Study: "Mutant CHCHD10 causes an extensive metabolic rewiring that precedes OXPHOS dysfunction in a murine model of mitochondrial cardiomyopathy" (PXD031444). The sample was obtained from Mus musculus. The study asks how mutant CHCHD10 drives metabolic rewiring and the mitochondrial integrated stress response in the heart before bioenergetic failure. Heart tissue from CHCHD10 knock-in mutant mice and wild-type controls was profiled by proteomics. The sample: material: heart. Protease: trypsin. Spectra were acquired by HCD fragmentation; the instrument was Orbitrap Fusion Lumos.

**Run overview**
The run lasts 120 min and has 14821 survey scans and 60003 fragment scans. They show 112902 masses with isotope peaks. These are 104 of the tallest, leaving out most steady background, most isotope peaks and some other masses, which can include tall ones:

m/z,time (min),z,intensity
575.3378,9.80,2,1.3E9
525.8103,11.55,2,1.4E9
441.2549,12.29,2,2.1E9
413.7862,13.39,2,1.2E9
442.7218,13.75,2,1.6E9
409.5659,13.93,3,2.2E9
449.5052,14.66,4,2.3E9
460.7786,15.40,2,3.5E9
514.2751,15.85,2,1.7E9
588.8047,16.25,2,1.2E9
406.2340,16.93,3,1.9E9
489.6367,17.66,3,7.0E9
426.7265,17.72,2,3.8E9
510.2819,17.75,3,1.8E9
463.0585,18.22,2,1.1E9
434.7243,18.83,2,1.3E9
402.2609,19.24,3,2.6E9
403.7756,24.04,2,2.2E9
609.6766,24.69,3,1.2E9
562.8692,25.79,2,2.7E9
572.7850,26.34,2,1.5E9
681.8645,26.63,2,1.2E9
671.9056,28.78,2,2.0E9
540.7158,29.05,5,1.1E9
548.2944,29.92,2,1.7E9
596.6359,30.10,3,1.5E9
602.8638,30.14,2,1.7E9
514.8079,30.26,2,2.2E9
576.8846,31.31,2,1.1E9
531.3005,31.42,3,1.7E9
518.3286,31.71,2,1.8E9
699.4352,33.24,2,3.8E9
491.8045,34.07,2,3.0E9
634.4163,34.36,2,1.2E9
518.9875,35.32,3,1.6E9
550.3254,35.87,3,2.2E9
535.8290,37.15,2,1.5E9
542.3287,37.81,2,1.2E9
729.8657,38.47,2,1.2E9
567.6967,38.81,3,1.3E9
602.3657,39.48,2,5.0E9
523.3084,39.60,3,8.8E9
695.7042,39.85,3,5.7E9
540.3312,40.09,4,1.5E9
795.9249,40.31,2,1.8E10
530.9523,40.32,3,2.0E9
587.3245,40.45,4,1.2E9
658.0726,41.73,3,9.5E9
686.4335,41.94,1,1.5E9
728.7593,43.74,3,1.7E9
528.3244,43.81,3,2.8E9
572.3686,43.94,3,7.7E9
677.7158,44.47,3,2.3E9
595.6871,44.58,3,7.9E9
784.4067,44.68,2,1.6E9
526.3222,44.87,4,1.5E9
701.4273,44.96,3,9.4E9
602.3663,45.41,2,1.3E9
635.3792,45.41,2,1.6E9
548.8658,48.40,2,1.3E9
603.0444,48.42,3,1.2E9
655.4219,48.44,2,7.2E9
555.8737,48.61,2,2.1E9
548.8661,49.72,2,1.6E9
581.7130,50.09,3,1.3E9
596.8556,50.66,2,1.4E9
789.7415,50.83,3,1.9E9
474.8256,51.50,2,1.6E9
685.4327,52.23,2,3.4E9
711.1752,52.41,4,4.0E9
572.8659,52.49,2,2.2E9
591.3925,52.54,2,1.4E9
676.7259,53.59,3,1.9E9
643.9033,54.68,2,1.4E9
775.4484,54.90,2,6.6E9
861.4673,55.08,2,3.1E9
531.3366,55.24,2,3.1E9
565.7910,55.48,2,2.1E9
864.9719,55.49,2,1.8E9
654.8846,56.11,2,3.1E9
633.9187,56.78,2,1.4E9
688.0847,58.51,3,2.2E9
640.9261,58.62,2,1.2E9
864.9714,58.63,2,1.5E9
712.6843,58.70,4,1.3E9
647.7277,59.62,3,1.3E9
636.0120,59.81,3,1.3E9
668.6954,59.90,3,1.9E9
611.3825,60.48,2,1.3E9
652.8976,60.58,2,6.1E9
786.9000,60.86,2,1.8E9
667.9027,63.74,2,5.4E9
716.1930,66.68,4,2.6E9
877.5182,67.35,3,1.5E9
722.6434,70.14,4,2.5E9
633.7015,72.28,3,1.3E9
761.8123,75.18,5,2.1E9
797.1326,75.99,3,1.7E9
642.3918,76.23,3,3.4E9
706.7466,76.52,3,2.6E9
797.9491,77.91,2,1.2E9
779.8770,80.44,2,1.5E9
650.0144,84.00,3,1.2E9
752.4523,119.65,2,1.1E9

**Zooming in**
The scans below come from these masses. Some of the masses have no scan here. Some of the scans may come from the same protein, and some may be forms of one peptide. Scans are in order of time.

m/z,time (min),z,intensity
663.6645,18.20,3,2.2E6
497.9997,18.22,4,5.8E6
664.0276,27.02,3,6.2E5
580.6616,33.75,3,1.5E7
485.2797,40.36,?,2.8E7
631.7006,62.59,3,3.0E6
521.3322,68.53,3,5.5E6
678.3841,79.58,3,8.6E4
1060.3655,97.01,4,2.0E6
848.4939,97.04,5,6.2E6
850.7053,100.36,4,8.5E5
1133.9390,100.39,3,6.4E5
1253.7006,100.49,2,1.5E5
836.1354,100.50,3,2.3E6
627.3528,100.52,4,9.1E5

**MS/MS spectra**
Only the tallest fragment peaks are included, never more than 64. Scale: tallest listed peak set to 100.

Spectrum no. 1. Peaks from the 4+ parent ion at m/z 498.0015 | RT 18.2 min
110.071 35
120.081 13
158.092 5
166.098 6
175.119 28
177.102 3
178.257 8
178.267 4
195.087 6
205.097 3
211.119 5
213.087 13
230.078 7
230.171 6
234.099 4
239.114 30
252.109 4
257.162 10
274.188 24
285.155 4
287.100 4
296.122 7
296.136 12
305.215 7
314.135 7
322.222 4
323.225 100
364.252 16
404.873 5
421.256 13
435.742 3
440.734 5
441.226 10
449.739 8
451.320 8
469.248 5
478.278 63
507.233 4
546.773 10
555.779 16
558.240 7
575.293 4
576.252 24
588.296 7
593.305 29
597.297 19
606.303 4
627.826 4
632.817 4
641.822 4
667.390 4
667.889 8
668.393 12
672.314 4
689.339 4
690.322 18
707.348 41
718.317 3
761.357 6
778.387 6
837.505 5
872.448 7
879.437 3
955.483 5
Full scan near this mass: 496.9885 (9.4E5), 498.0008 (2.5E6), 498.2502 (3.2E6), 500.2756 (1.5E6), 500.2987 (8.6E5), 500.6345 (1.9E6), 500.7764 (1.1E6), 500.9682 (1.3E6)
Top candidate: [TMTpro]-HTGPNSPDTANDGFVR 99%
From: Heterogeneous nuclear ribonucleoprotein H (Hnrnph1, O35737) (or a close relative)
Explained peaks: immonium H 110.071 | immonium F 120.081 | y1-NH3 158.092 | y1 175.119 | internal GF-CO 177.102 | internal GF 205.097 | internal PD 213.087 | internal ND 230.078 | y2-NH3 257.162 | y2 274.188 | internal NDG 287.100 | internal PDT-H2O 296.122 | intact tag 305.215 | internal PDT 314.135 | y3 421.256 | b6-H2O(2+) 440.734 | b6-NH3(2+) 441.226 | b6(2+) 449.739 | y4 478.278 | b8-H2O(2+) 546.773 | b8(2+) 555.779 | y5-H2O 575.293 | y5 593.305 | b9-H2O(2+) 597.297 | b9(2+) 606.303 | b10-H2O(2+) 632.817 | b10(2+) 641.822 | y6-H2O 689.339 | y6-NH3 690.322 | y6 707.348 | y7-NH3 761.357 | y7 778.387 | y8 879.437

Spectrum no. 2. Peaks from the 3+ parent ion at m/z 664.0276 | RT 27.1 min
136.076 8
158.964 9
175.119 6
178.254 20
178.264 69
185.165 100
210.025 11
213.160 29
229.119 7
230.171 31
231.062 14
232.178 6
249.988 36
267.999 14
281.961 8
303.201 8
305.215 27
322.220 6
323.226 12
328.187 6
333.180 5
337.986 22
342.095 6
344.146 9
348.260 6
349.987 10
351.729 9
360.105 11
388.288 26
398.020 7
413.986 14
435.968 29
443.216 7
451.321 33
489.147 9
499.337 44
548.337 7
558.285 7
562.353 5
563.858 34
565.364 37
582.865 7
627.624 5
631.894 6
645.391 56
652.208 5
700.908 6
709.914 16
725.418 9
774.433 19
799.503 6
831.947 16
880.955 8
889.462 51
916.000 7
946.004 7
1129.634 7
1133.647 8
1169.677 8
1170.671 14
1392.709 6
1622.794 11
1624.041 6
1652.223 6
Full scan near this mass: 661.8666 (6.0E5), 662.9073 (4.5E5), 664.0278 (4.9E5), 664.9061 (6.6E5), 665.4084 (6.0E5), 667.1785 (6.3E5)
Top candidate: VIDDEEYEK[TMTpro]NK[TMTpro] 99%
From: Sodium/calcium exchanger 1 (Slc8a1, P70414)
Explained peaks: immonium Y 136.076 | a2 185.165 | b2 213.160 | internal ID 229.119 | internal DD 231.062 | intact tag 305.215 | b3 328.187 | internal DDE-H2O 342.095 | internal IDD 344.146 | internal DDE 360.105 | b4 443.216 | y1 451.321 | internal DDEE 489.147 | y3(2+) 499.337 | y2-NH3 548.337 | internal EK[TMTpro] 562.353 | y4(2+) 563.858 | y2 565.364 | y5(2+) 645.391 | y6-H2O(2+) 700.908 | y6(2+) 709.914 | internal YEK[TMTpro] 725.418 | y7(2+) 774.433 | y8(2+) 831.947 | y9-NH3(2+) 880.955 | y9(2+) 889.462 | y10(2+) 946.004

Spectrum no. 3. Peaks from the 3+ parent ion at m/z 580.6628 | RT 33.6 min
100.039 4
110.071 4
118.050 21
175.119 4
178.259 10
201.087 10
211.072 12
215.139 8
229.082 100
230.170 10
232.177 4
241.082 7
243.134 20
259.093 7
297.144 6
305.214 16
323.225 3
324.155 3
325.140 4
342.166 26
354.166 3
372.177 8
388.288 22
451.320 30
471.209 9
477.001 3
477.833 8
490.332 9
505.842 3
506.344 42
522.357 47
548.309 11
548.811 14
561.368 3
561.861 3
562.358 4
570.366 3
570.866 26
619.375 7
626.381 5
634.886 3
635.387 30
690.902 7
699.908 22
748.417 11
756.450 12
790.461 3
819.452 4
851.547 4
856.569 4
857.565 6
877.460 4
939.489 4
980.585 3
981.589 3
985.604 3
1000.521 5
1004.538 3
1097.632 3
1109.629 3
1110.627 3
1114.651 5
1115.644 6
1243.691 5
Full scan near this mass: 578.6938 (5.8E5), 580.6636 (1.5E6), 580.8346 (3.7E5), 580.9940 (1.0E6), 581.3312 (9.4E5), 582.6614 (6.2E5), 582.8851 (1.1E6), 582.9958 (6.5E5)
Top candidate: unidentified

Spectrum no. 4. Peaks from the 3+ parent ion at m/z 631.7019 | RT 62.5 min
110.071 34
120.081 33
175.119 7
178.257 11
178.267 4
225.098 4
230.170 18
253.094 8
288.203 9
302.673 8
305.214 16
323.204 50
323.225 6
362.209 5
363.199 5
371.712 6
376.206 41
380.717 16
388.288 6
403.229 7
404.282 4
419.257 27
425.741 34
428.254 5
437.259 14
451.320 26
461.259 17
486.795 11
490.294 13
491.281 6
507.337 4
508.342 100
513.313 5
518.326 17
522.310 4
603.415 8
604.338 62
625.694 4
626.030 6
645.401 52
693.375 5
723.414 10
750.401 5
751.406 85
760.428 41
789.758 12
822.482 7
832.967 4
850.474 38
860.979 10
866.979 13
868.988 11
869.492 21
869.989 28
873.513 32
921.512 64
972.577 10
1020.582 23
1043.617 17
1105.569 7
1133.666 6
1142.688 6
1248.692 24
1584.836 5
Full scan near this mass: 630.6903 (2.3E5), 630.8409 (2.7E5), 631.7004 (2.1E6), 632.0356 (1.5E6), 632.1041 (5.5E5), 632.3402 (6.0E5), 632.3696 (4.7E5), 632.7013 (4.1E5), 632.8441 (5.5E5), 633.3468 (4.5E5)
Top candidate: [TMTpro]-NANFVAVLDHGK[TMTpro] 99%
From: ATP-binding cassette sub-family B member 10, mitochondrial (Abcb10, Q9JI39)
Explained peaks: immonium H 110.071 | immonium F 120.081 | internal DH-CO 225.098 | internal DH 253.094 | intact tag 305.214 | y3(2+) 323.204 | y4-H2O(2+) 371.712 | y4(2+) 380.717 | b1 419.257 | y5-H2O(2+) 428.254 | y5(2+) 437.259 | y1 451.320 | y6(2+) 486.795 | b2 490.294 | y2 508.342 | y7(2+) 522.310 | b3 604.338 | prec-H2O(3+) 625.694 | prec-NH3(3+) 626.030 | y3 645.401 | b10(2+) 693.375 | a4 723.414 | b4 751.406 | y4 760.428 | a5 822.482 | b5 850.474 | y5 873.513 | b6 921.512 | y6 972.577 | b7 1020.582 | y7 1043.617 | b8 1133.666 | y8 1142.688 | b9 1248.692

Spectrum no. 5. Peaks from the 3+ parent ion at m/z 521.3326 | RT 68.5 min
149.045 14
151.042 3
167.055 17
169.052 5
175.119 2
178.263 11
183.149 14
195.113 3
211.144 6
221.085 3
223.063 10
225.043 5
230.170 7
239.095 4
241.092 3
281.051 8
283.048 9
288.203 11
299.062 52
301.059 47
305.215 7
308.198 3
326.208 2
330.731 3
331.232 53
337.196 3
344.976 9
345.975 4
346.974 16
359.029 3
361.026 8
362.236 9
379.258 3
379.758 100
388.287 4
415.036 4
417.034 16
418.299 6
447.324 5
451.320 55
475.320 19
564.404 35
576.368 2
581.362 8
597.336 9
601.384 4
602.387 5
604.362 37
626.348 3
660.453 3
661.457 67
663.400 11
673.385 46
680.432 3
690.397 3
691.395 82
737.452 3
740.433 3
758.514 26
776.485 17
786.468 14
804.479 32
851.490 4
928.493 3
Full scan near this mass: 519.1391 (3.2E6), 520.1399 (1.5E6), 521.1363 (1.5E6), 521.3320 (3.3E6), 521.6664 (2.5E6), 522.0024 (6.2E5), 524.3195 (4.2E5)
Top candidate: [TMTpro]-GLESLPPLK[TMTpro] 99%
From: Methionine--tRNA ligase, cytoplasmic (Mars1, Q68FL6)
Explained peaks: internal LP-CO 183.149 | internal PP 195.113 | internal LP 211.144 | intact tag 305.215 | internal LPP 308.198 | y3(2+) 331.232 | b1 362.236 | y4(2+) 379.758 | a2 447.324 | y1 451.320 | b2 475.320 | y2 564.404 | a3 576.368 | b3 604.362 | y3 661.457 | a4 663.400 | b4-H2O 673.385 | b4 691.395 | y4 758.514 | a5 776.485 | b5-H2O 786.468 | b5 804.479

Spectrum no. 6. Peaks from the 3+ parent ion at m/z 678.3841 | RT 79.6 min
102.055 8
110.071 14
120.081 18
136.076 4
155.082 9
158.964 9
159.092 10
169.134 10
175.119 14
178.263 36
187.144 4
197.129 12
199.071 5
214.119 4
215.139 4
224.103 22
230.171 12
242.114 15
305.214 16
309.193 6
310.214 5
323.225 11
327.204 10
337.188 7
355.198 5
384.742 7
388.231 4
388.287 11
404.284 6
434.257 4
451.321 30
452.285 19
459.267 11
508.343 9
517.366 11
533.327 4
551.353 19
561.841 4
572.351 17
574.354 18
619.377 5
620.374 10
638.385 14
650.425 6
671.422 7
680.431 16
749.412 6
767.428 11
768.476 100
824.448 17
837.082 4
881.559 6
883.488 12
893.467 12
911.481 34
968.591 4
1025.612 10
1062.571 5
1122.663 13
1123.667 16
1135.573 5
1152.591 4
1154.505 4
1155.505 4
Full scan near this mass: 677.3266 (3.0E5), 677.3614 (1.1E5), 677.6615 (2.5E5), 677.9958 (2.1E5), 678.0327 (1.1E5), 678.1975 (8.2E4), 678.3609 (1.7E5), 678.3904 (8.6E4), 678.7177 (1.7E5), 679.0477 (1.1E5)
Top candidate: [TMTpro]-FVSEGSPGSLPVLAAAAR 99%
From: Methionine--tRNA ligase, cytoplasmic (Mars1, Q68FL6)
Explained peaks: immonium E 102.055 | immonium F 120.081 | internal PG 155.082 | internal PV-CO 169.134 | y1 175.119 | internal PV 197.129 | internal AAA 214.119 | internal GSP-H2O 224.103 | internal GSP 242.114 | intact tag 305.214 | internal LPV 310.214 | internal LAAA 327.204 | internal PGSL 355.198 | y8(2+) 384.742 | y4 388.231 | b1 452.285 | y5 459.267 | b2 551.353 | y12(2+) 561.841 | y6 572.351 | b3-H2O 620.374 | b3 638.385 | y7 671.422 | b4-H2O 749.412 | b4 767.428 | y8 768.476 | b5 824.448 | y9 881.559 | a6 883.488 | b6-H2O 893.467 | b6 911.481 | y10 968.591 | y11 1025.612 | y12 1122.663 | y12 iso1 1123.667 | b9 1152.591

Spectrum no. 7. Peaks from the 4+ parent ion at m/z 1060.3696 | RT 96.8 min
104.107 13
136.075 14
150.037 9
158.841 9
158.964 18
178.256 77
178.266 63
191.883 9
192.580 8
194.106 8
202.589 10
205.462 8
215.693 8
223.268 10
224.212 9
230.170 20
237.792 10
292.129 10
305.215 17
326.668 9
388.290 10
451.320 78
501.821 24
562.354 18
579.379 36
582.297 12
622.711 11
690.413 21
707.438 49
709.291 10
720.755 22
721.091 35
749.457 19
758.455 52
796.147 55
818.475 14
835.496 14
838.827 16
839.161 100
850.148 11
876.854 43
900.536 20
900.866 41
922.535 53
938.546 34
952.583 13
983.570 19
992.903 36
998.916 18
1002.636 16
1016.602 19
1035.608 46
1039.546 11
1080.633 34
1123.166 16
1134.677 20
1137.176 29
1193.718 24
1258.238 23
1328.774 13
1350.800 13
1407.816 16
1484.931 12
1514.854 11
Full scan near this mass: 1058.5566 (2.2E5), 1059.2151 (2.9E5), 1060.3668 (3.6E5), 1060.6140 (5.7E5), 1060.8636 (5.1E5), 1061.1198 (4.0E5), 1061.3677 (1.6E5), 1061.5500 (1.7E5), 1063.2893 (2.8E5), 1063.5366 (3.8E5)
Top candidate: [TMTpro]-QK[TMTpro]HPEK[TMTpro]EIEQLIELANYQVLSQQQK[TMTpro] 99%
From: Sodium/calcium exchanger 1 (Slc8a1, P70414)
Explained peaks: immonium Y 136.075 | internal YQ 292.129 | intact tag 305.215 | y1 451.320 | b3(2+) 501.821 | y2-NH3 562.354 | y2 579.379 | y3-NH3 690.413 | y3 707.438 | b10(3+) 720.755 | b10(3+) iso1 721.091 | b11(3+) 758.455 | b12(3+) 796.147 | y4-NH3 818.475 | y4 835.496 | b13(3+) 839.161 | b14(3+) 876.854 | b15(3+) 900.536 | b15(3+) iso1 900.866 | y5 922.535 | b16(3+) 938.546 | b17(3+) 992.903 | b3 1002.636 | b9(2+) 1016.602 | y6 1035.608 | b10(2+) 1080.633 | y7 1134.677 | b11(2+) 1137.176 | b12(2+) 1193.718 | b13(2+) 1258.238

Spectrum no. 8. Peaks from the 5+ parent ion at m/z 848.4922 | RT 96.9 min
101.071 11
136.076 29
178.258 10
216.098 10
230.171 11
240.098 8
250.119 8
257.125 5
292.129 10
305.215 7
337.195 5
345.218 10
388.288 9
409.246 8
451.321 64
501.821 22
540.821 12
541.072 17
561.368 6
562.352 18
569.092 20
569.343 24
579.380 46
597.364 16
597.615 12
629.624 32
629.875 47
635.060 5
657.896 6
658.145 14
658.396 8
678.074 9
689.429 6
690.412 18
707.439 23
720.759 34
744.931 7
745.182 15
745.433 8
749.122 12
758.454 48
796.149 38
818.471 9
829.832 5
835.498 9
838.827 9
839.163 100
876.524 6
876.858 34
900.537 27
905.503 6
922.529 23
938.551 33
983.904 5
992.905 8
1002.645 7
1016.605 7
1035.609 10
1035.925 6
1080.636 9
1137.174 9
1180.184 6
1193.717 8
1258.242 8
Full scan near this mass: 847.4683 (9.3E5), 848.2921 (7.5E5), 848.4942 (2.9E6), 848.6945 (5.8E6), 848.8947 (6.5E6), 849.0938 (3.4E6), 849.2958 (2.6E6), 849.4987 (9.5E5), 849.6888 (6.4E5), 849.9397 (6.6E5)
The same neutral mass as scan 7, at another charge and at about the same time. The peaks in common include that scan's b16(3+), b17(3+), y1, y2, y3, y4, y5 and y6.
Top candidate: [TMTpro]-QK[TMTpro]HPEK[TMTpro]EIEQLIELANYQVLSQQQK[TMTpro] 99%
From: Sodium/calcium exchanger 1 (Slc8a1, P70414)
Explained peaks: immonium Q 101.071 | immonium Y 136.076 | internal SQ 216.098 | internal QQ 257.125 | internal YQ 292.129 | intact tag 305.215 | y1 451.321 | b3(2+) 501.821 | y2-H2O 561.368 | y2-NH3 562.352 | y2 579.380 | b7(3+) 597.364 | b8(3+) 635.060 | b9(3+) 678.074 | y3-H2O 689.429 | y3-NH3 690.412 | y3 707.439 | b10(3+) 720.759 | b11(3+) 758.454 | b12(3+) 796.149 | y4-NH3 818.471 | y4 835.498 | b13(3+) 839.163 | b14(3+) 876.858 | b15(3+) 900.537 | y5-NH3 905.503 | y5 922.529 | b16(3+) 938.551 | b17(3+) 992.905 | b3 1002.645 | b9(2+) 1016.605 | y6 1035.609 | b10(2+) 1080.636 | b11(2+) 1137.174 | b12(2+) 1193.717 | b13(2+) 1258.242

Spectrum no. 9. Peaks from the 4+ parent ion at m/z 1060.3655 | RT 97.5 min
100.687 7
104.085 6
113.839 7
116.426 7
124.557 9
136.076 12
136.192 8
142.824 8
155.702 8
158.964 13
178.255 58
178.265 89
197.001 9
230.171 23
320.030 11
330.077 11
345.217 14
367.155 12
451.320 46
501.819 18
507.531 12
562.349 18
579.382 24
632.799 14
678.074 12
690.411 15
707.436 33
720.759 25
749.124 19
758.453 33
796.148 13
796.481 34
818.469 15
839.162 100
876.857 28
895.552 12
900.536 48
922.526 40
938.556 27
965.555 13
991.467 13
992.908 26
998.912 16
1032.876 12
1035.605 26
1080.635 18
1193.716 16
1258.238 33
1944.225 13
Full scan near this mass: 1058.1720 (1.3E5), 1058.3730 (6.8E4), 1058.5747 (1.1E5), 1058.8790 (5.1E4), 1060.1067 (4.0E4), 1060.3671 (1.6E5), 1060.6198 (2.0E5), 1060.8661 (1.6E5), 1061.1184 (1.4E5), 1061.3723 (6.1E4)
Same neutral mass as scan 8, at another charge. Shared peaks include that scan's b15(3+), b16(3+), b17(3+), y1, y2, y3, y5 and y6.
Top candidate: [TMTpro]-QK[TMTpro]HPEK[TMTpro]EIEQLIELANYQVLSQQQK[TMTpro] 99%
From: Sodium/calcium exchanger 1 (Slc8a1, P70414)
Explained peaks: immonium Y 136.076 | y1 451.320 | b3(2+) 501.819 | y2-NH3 562.349 | y2 579.382 | b9(3+) 678.074 | y3-NH3 690.411 | y3 707.436 | b10(3+) 720.759 | b11(3+) 758.453 | b12(3+) 796.148 | b12(3+) iso1 796.481 | y4-NH3 818.469 | b13(3+) 839.162 | b14(3+) 876.857 | b7(2+) 895.552 | b15(3+) 900.536 | y5 922.526 | b16(3+) 938.556 | b17(3+) 992.908 | y6 1035.605 | b10(2+) 1080.635 | b12(2+) 1193.716 | b13(2+) 1258.238

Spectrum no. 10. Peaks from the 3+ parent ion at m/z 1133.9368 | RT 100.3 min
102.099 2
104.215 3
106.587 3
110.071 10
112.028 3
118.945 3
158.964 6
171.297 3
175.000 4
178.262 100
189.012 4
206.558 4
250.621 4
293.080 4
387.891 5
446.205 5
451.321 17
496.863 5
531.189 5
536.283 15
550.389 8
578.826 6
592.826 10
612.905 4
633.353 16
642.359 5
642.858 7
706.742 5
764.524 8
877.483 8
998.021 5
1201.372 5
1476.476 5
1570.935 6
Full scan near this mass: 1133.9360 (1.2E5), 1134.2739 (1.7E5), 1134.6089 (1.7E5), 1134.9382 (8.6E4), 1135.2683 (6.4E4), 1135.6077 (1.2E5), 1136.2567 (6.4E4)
Top candidate: [TMTpro]-DNVPFHGLVFPC[Carbamidomethyl]SVLGAEDNYTLVK[TMTpro] 90%
From: Methionine--tRNA ligase, cytoplasmic (Mars1, Q68FL6)
Explained peaks: immonium H 110.071 | y1 451.321 | b7(2+) 536.283 | y2 550.389 | y7(2+) 578.826 | b8(2+) 592.826 | b3 633.353 | b9(2+) 642.359 | b9(2+) iso1 642.858 | y4 764.524 | b5 877.483

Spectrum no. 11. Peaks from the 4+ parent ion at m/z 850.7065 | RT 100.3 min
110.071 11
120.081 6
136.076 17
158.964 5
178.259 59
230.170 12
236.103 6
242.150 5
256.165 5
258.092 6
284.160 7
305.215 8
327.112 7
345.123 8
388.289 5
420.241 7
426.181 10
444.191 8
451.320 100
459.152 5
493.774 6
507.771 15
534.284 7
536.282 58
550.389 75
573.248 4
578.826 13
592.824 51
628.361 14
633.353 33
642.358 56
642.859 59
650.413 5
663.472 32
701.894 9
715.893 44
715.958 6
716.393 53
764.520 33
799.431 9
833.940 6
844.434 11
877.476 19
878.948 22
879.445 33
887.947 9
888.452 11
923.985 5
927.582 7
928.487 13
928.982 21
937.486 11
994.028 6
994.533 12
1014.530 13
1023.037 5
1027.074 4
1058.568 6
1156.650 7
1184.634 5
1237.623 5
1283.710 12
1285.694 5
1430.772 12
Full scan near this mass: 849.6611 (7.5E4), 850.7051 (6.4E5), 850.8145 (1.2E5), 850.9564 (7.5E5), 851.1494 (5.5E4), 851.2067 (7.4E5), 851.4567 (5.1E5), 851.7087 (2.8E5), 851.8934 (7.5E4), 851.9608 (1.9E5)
Same neutral mass as scan 10, at another charge and at about the same time. Shared peaks include scan 10's b5, b7(2+), b8(2+), b9(2+), y1, y2, y4 and y7(2+).
Top candidate: [TMTpro]-DNVPFHGLVFPC[Carbamidomethyl]SVLGAEDNYTLVK[TMTpro] 99%
From: Methionine--tRNA ligase, cytoplasmic (Mars1, Q68FL6)
Explained peaks: immonium H 110.071 | immonium F 120.081 | immonium Y 136.076 | internal LGA 242.150 | internal PC[Carbamidomethyl] 258.092 | intact tag 305.215 | internal PC[Carbamidomethyl]S-H2O 327.112 | internal PC[Carbamidomethyl]S 345.123 | b1 420.241 | internal PC[Carbamidomethyl]SV 444.191 | y1 451.320 | b6(2+) 507.771 | b2 534.284 | b7(2+) 536.282 | y2 550.389 | y7(2+) 578.826 | b8(2+) 592.824 | b3 633.353 | b9(2+) 642.358 | b9(2+) iso1 642.859 | y3 663.472 | b10(2+) 715.893 | b10(2+) iso1 716.393 | y4 764.520 | b12(2+) 844.434 | b5 877.476 | b13-H2O(2+) 878.948 | b13-H2O(2+) iso1 879.445 | b13(2+) 887.947 | b13(2+) iso1 888.452 | y5 927.582 | b14-H2O(2+) 928.487 | b14-H2O(2+) iso1 928.982 | b14(2+) 937.486 | b15(2+) 994.028 | b15(2+) iso1 994.533 | b6 1014.530 | y7 1156.650 | b8 1184.634 | b9 1283.710 | y8 1285.694 | b10 1430.772

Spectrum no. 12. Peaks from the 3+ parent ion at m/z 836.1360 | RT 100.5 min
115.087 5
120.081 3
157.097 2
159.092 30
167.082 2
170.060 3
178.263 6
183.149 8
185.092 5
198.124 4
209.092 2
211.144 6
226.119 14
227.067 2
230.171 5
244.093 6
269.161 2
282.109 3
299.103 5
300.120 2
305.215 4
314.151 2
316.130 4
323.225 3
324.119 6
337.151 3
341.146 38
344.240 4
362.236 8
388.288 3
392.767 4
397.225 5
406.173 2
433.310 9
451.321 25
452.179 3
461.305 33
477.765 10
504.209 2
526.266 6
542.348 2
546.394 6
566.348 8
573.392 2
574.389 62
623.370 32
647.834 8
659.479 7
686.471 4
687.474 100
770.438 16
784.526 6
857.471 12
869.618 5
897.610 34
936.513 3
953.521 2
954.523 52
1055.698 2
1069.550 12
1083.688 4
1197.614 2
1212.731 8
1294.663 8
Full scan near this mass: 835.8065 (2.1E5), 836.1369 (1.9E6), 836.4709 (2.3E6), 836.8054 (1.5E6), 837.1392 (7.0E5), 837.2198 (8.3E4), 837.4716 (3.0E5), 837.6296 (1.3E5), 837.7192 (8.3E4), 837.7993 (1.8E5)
Top candidate: [TMTpro]-GVILPIWEPQDPSFGDK[TMTpro] 99%
From: Sodium/calcium exchanger 1 (Slc8a1, P70414)
Explained peaks: immonium F 120.081 | internal PS-CO 157.097 | immonium W 159.092 | internal PS-H2O 167.082 | internal LP-CO 183.149 | internal PS 185.092 | internal PQ-CO 198.124 | internal LP 211.144 | internal PQ 226.119 | internal QD 244.093 | internal DPS-H2O 282.109 | internal DPS 300.120 | intact tag 305.215 | internal WE 316.130 | internal PQD 341.146 | b1 362.236 | internal PIW 397.225 | a2 433.310 | y1 451.321 | b2 461.305 | y6(2+) 477.765 | internal PSFGD 504.209 | internal PIWE 526.266 | a3 546.394 | y2 566.348 | b3 574.389 | y3 623.370 | y9(2+) 647.834 | a4 659.479 | b4 687.474 | y4 770.438 | b5 784.526 | y5 857.471 | a6 869.618 | b6 897.610 | y6-H2O 936.513 | y6 954.523 | a7 1055.698 | y7 1069.550 | b7 1083.688 | y8 1197.614 | b8 1212.731 | y9 1294.663

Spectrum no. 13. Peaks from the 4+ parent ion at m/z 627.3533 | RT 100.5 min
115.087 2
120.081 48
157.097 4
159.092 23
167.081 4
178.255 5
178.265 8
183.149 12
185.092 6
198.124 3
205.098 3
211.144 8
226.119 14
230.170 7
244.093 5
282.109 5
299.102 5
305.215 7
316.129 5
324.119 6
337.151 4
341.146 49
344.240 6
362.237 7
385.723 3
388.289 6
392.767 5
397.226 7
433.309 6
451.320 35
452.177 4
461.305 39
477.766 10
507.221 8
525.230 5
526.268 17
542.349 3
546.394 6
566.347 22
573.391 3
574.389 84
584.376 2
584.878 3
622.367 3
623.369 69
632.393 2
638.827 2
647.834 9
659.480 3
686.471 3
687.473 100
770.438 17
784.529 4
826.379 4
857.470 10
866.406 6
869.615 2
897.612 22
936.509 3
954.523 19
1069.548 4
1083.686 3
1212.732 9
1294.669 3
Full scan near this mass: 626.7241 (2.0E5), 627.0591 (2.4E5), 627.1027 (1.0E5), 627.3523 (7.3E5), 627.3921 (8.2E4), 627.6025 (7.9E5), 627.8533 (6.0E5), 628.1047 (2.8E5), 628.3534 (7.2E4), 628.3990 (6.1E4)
The same neutral mass as scan 12, at another charge and at about the same time. The peaks in common include scan 12's y3, y4, y5, y6, y6(2+), y7, y9 and y9(2+).
Top candidate: [TMTpro]-GVILPIWEPQDPSFGDK[TMTpro] 99%
From: Sodium/calcium exchanger 1 (Slc8a1, P70414)
Explained peaks: immonium F 120.081 | internal PS-CO 157.097 | immonium W 159.092 | internal PS-H2O 167.081 | internal LP-CO 183.149 | internal PS 185.092 | internal PQ-CO 198.124 | internal FG 205.098 | internal LP 211.144 | internal PQ 226.119 | internal QD 244.093 | intact tag 305.215 | internal WE 316.129 | internal PQD 341.146 | b1 362.237 | y4(2+) 385.723 | internal PIW 397.226 | a2 433.309 | y1 451.320 | b2 461.305 | y6(2+) 477.766 | internal PQDPS 525.230 | y7-H2O(2+) 526.268 | a3 546.394 | y2 566.347 | b3 574.389 | y3 623.369 | y9-H2O(2+) 638.827 | y9(2+) 647.834 | a4 659.480 | b4 687.473 | y4 770.438 | b5 784.529 | y5 857.470 | a6 869.615 | b6 897.612 | y6-H2O 936.509 | y6 954.523 | y7 1069.548 | b7 1083.686 | b8 1212.732 | y9 1294.669

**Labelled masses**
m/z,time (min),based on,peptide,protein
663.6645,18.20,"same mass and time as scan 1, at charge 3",[TMTpro]-HTGPNSPDTANDGFVR,Hnrnph1 (or a close relative)
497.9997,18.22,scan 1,[TMTpro]-HTGPNSPDTANDGFVR,Hnrnph1 (or a close relative)
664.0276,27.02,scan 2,VIDDEEYEK[TMTpro]NK[TMTpro],Slc8a1
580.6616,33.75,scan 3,not assigned,-
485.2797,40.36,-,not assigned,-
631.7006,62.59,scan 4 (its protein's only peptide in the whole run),[TMTpro]-NANFVAVLDHGK[TMTpro],Abcb10 (rests on one peptide)
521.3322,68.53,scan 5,[TMTpro]-GLESLPPLK[TMTpro],Mars1
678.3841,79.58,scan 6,[TMTpro]-FVSEGSPGSLPVLAAAAR,Mars1
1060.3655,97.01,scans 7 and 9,[TMTpro]-QK[TMTpro]HPEK[TMTpro]EIEQLIELANYQVLSQQQK[TMTpro],Slc8a1
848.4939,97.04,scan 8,[TMTpro]-QK[TMTpro]HPEK[TMTpro]EIEQLIELANYQVLSQQQK[TMTpro],Slc8a1
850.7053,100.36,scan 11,[TMTpro]-DNVPFHGLVFPC[Carbamidomethyl]SVLGAEDNYTLVK[TMTpro],Mars1
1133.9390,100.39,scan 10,[TMTpro]-DNVPFHGLVFPC[Carbamidomethyl]SVLGAEDNYTLVK[TMTpro],Mars1
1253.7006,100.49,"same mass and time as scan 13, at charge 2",[TMTpro]-GVILPIWEPQDPSFGDK[TMTpro],Slc8a1
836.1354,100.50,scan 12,[TMTpro]-GVILPIWEPQDPSFGDK[TMTpro],Slc8a1
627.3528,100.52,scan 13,[TMTpro]-GVILPIWEPQDPSFGDK[TMTpro],Slc8a1

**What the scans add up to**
- Scans 2, 7, 8, 9, 12 and 13: 3 peptides of Sodium/calcium exchanger 1 (Slc8a1, P70414). These scans cover residues 55-71, 332-356 and 607-617 of its 970 residues.
- Scans 5, 6, 10 and 11: 3 peptides of Methionine--tRNA ligase, cytoplasmic (Mars1, Q68FL6). These scans cover residues 4-21, 245-253 and 557-581 of its 902 residues.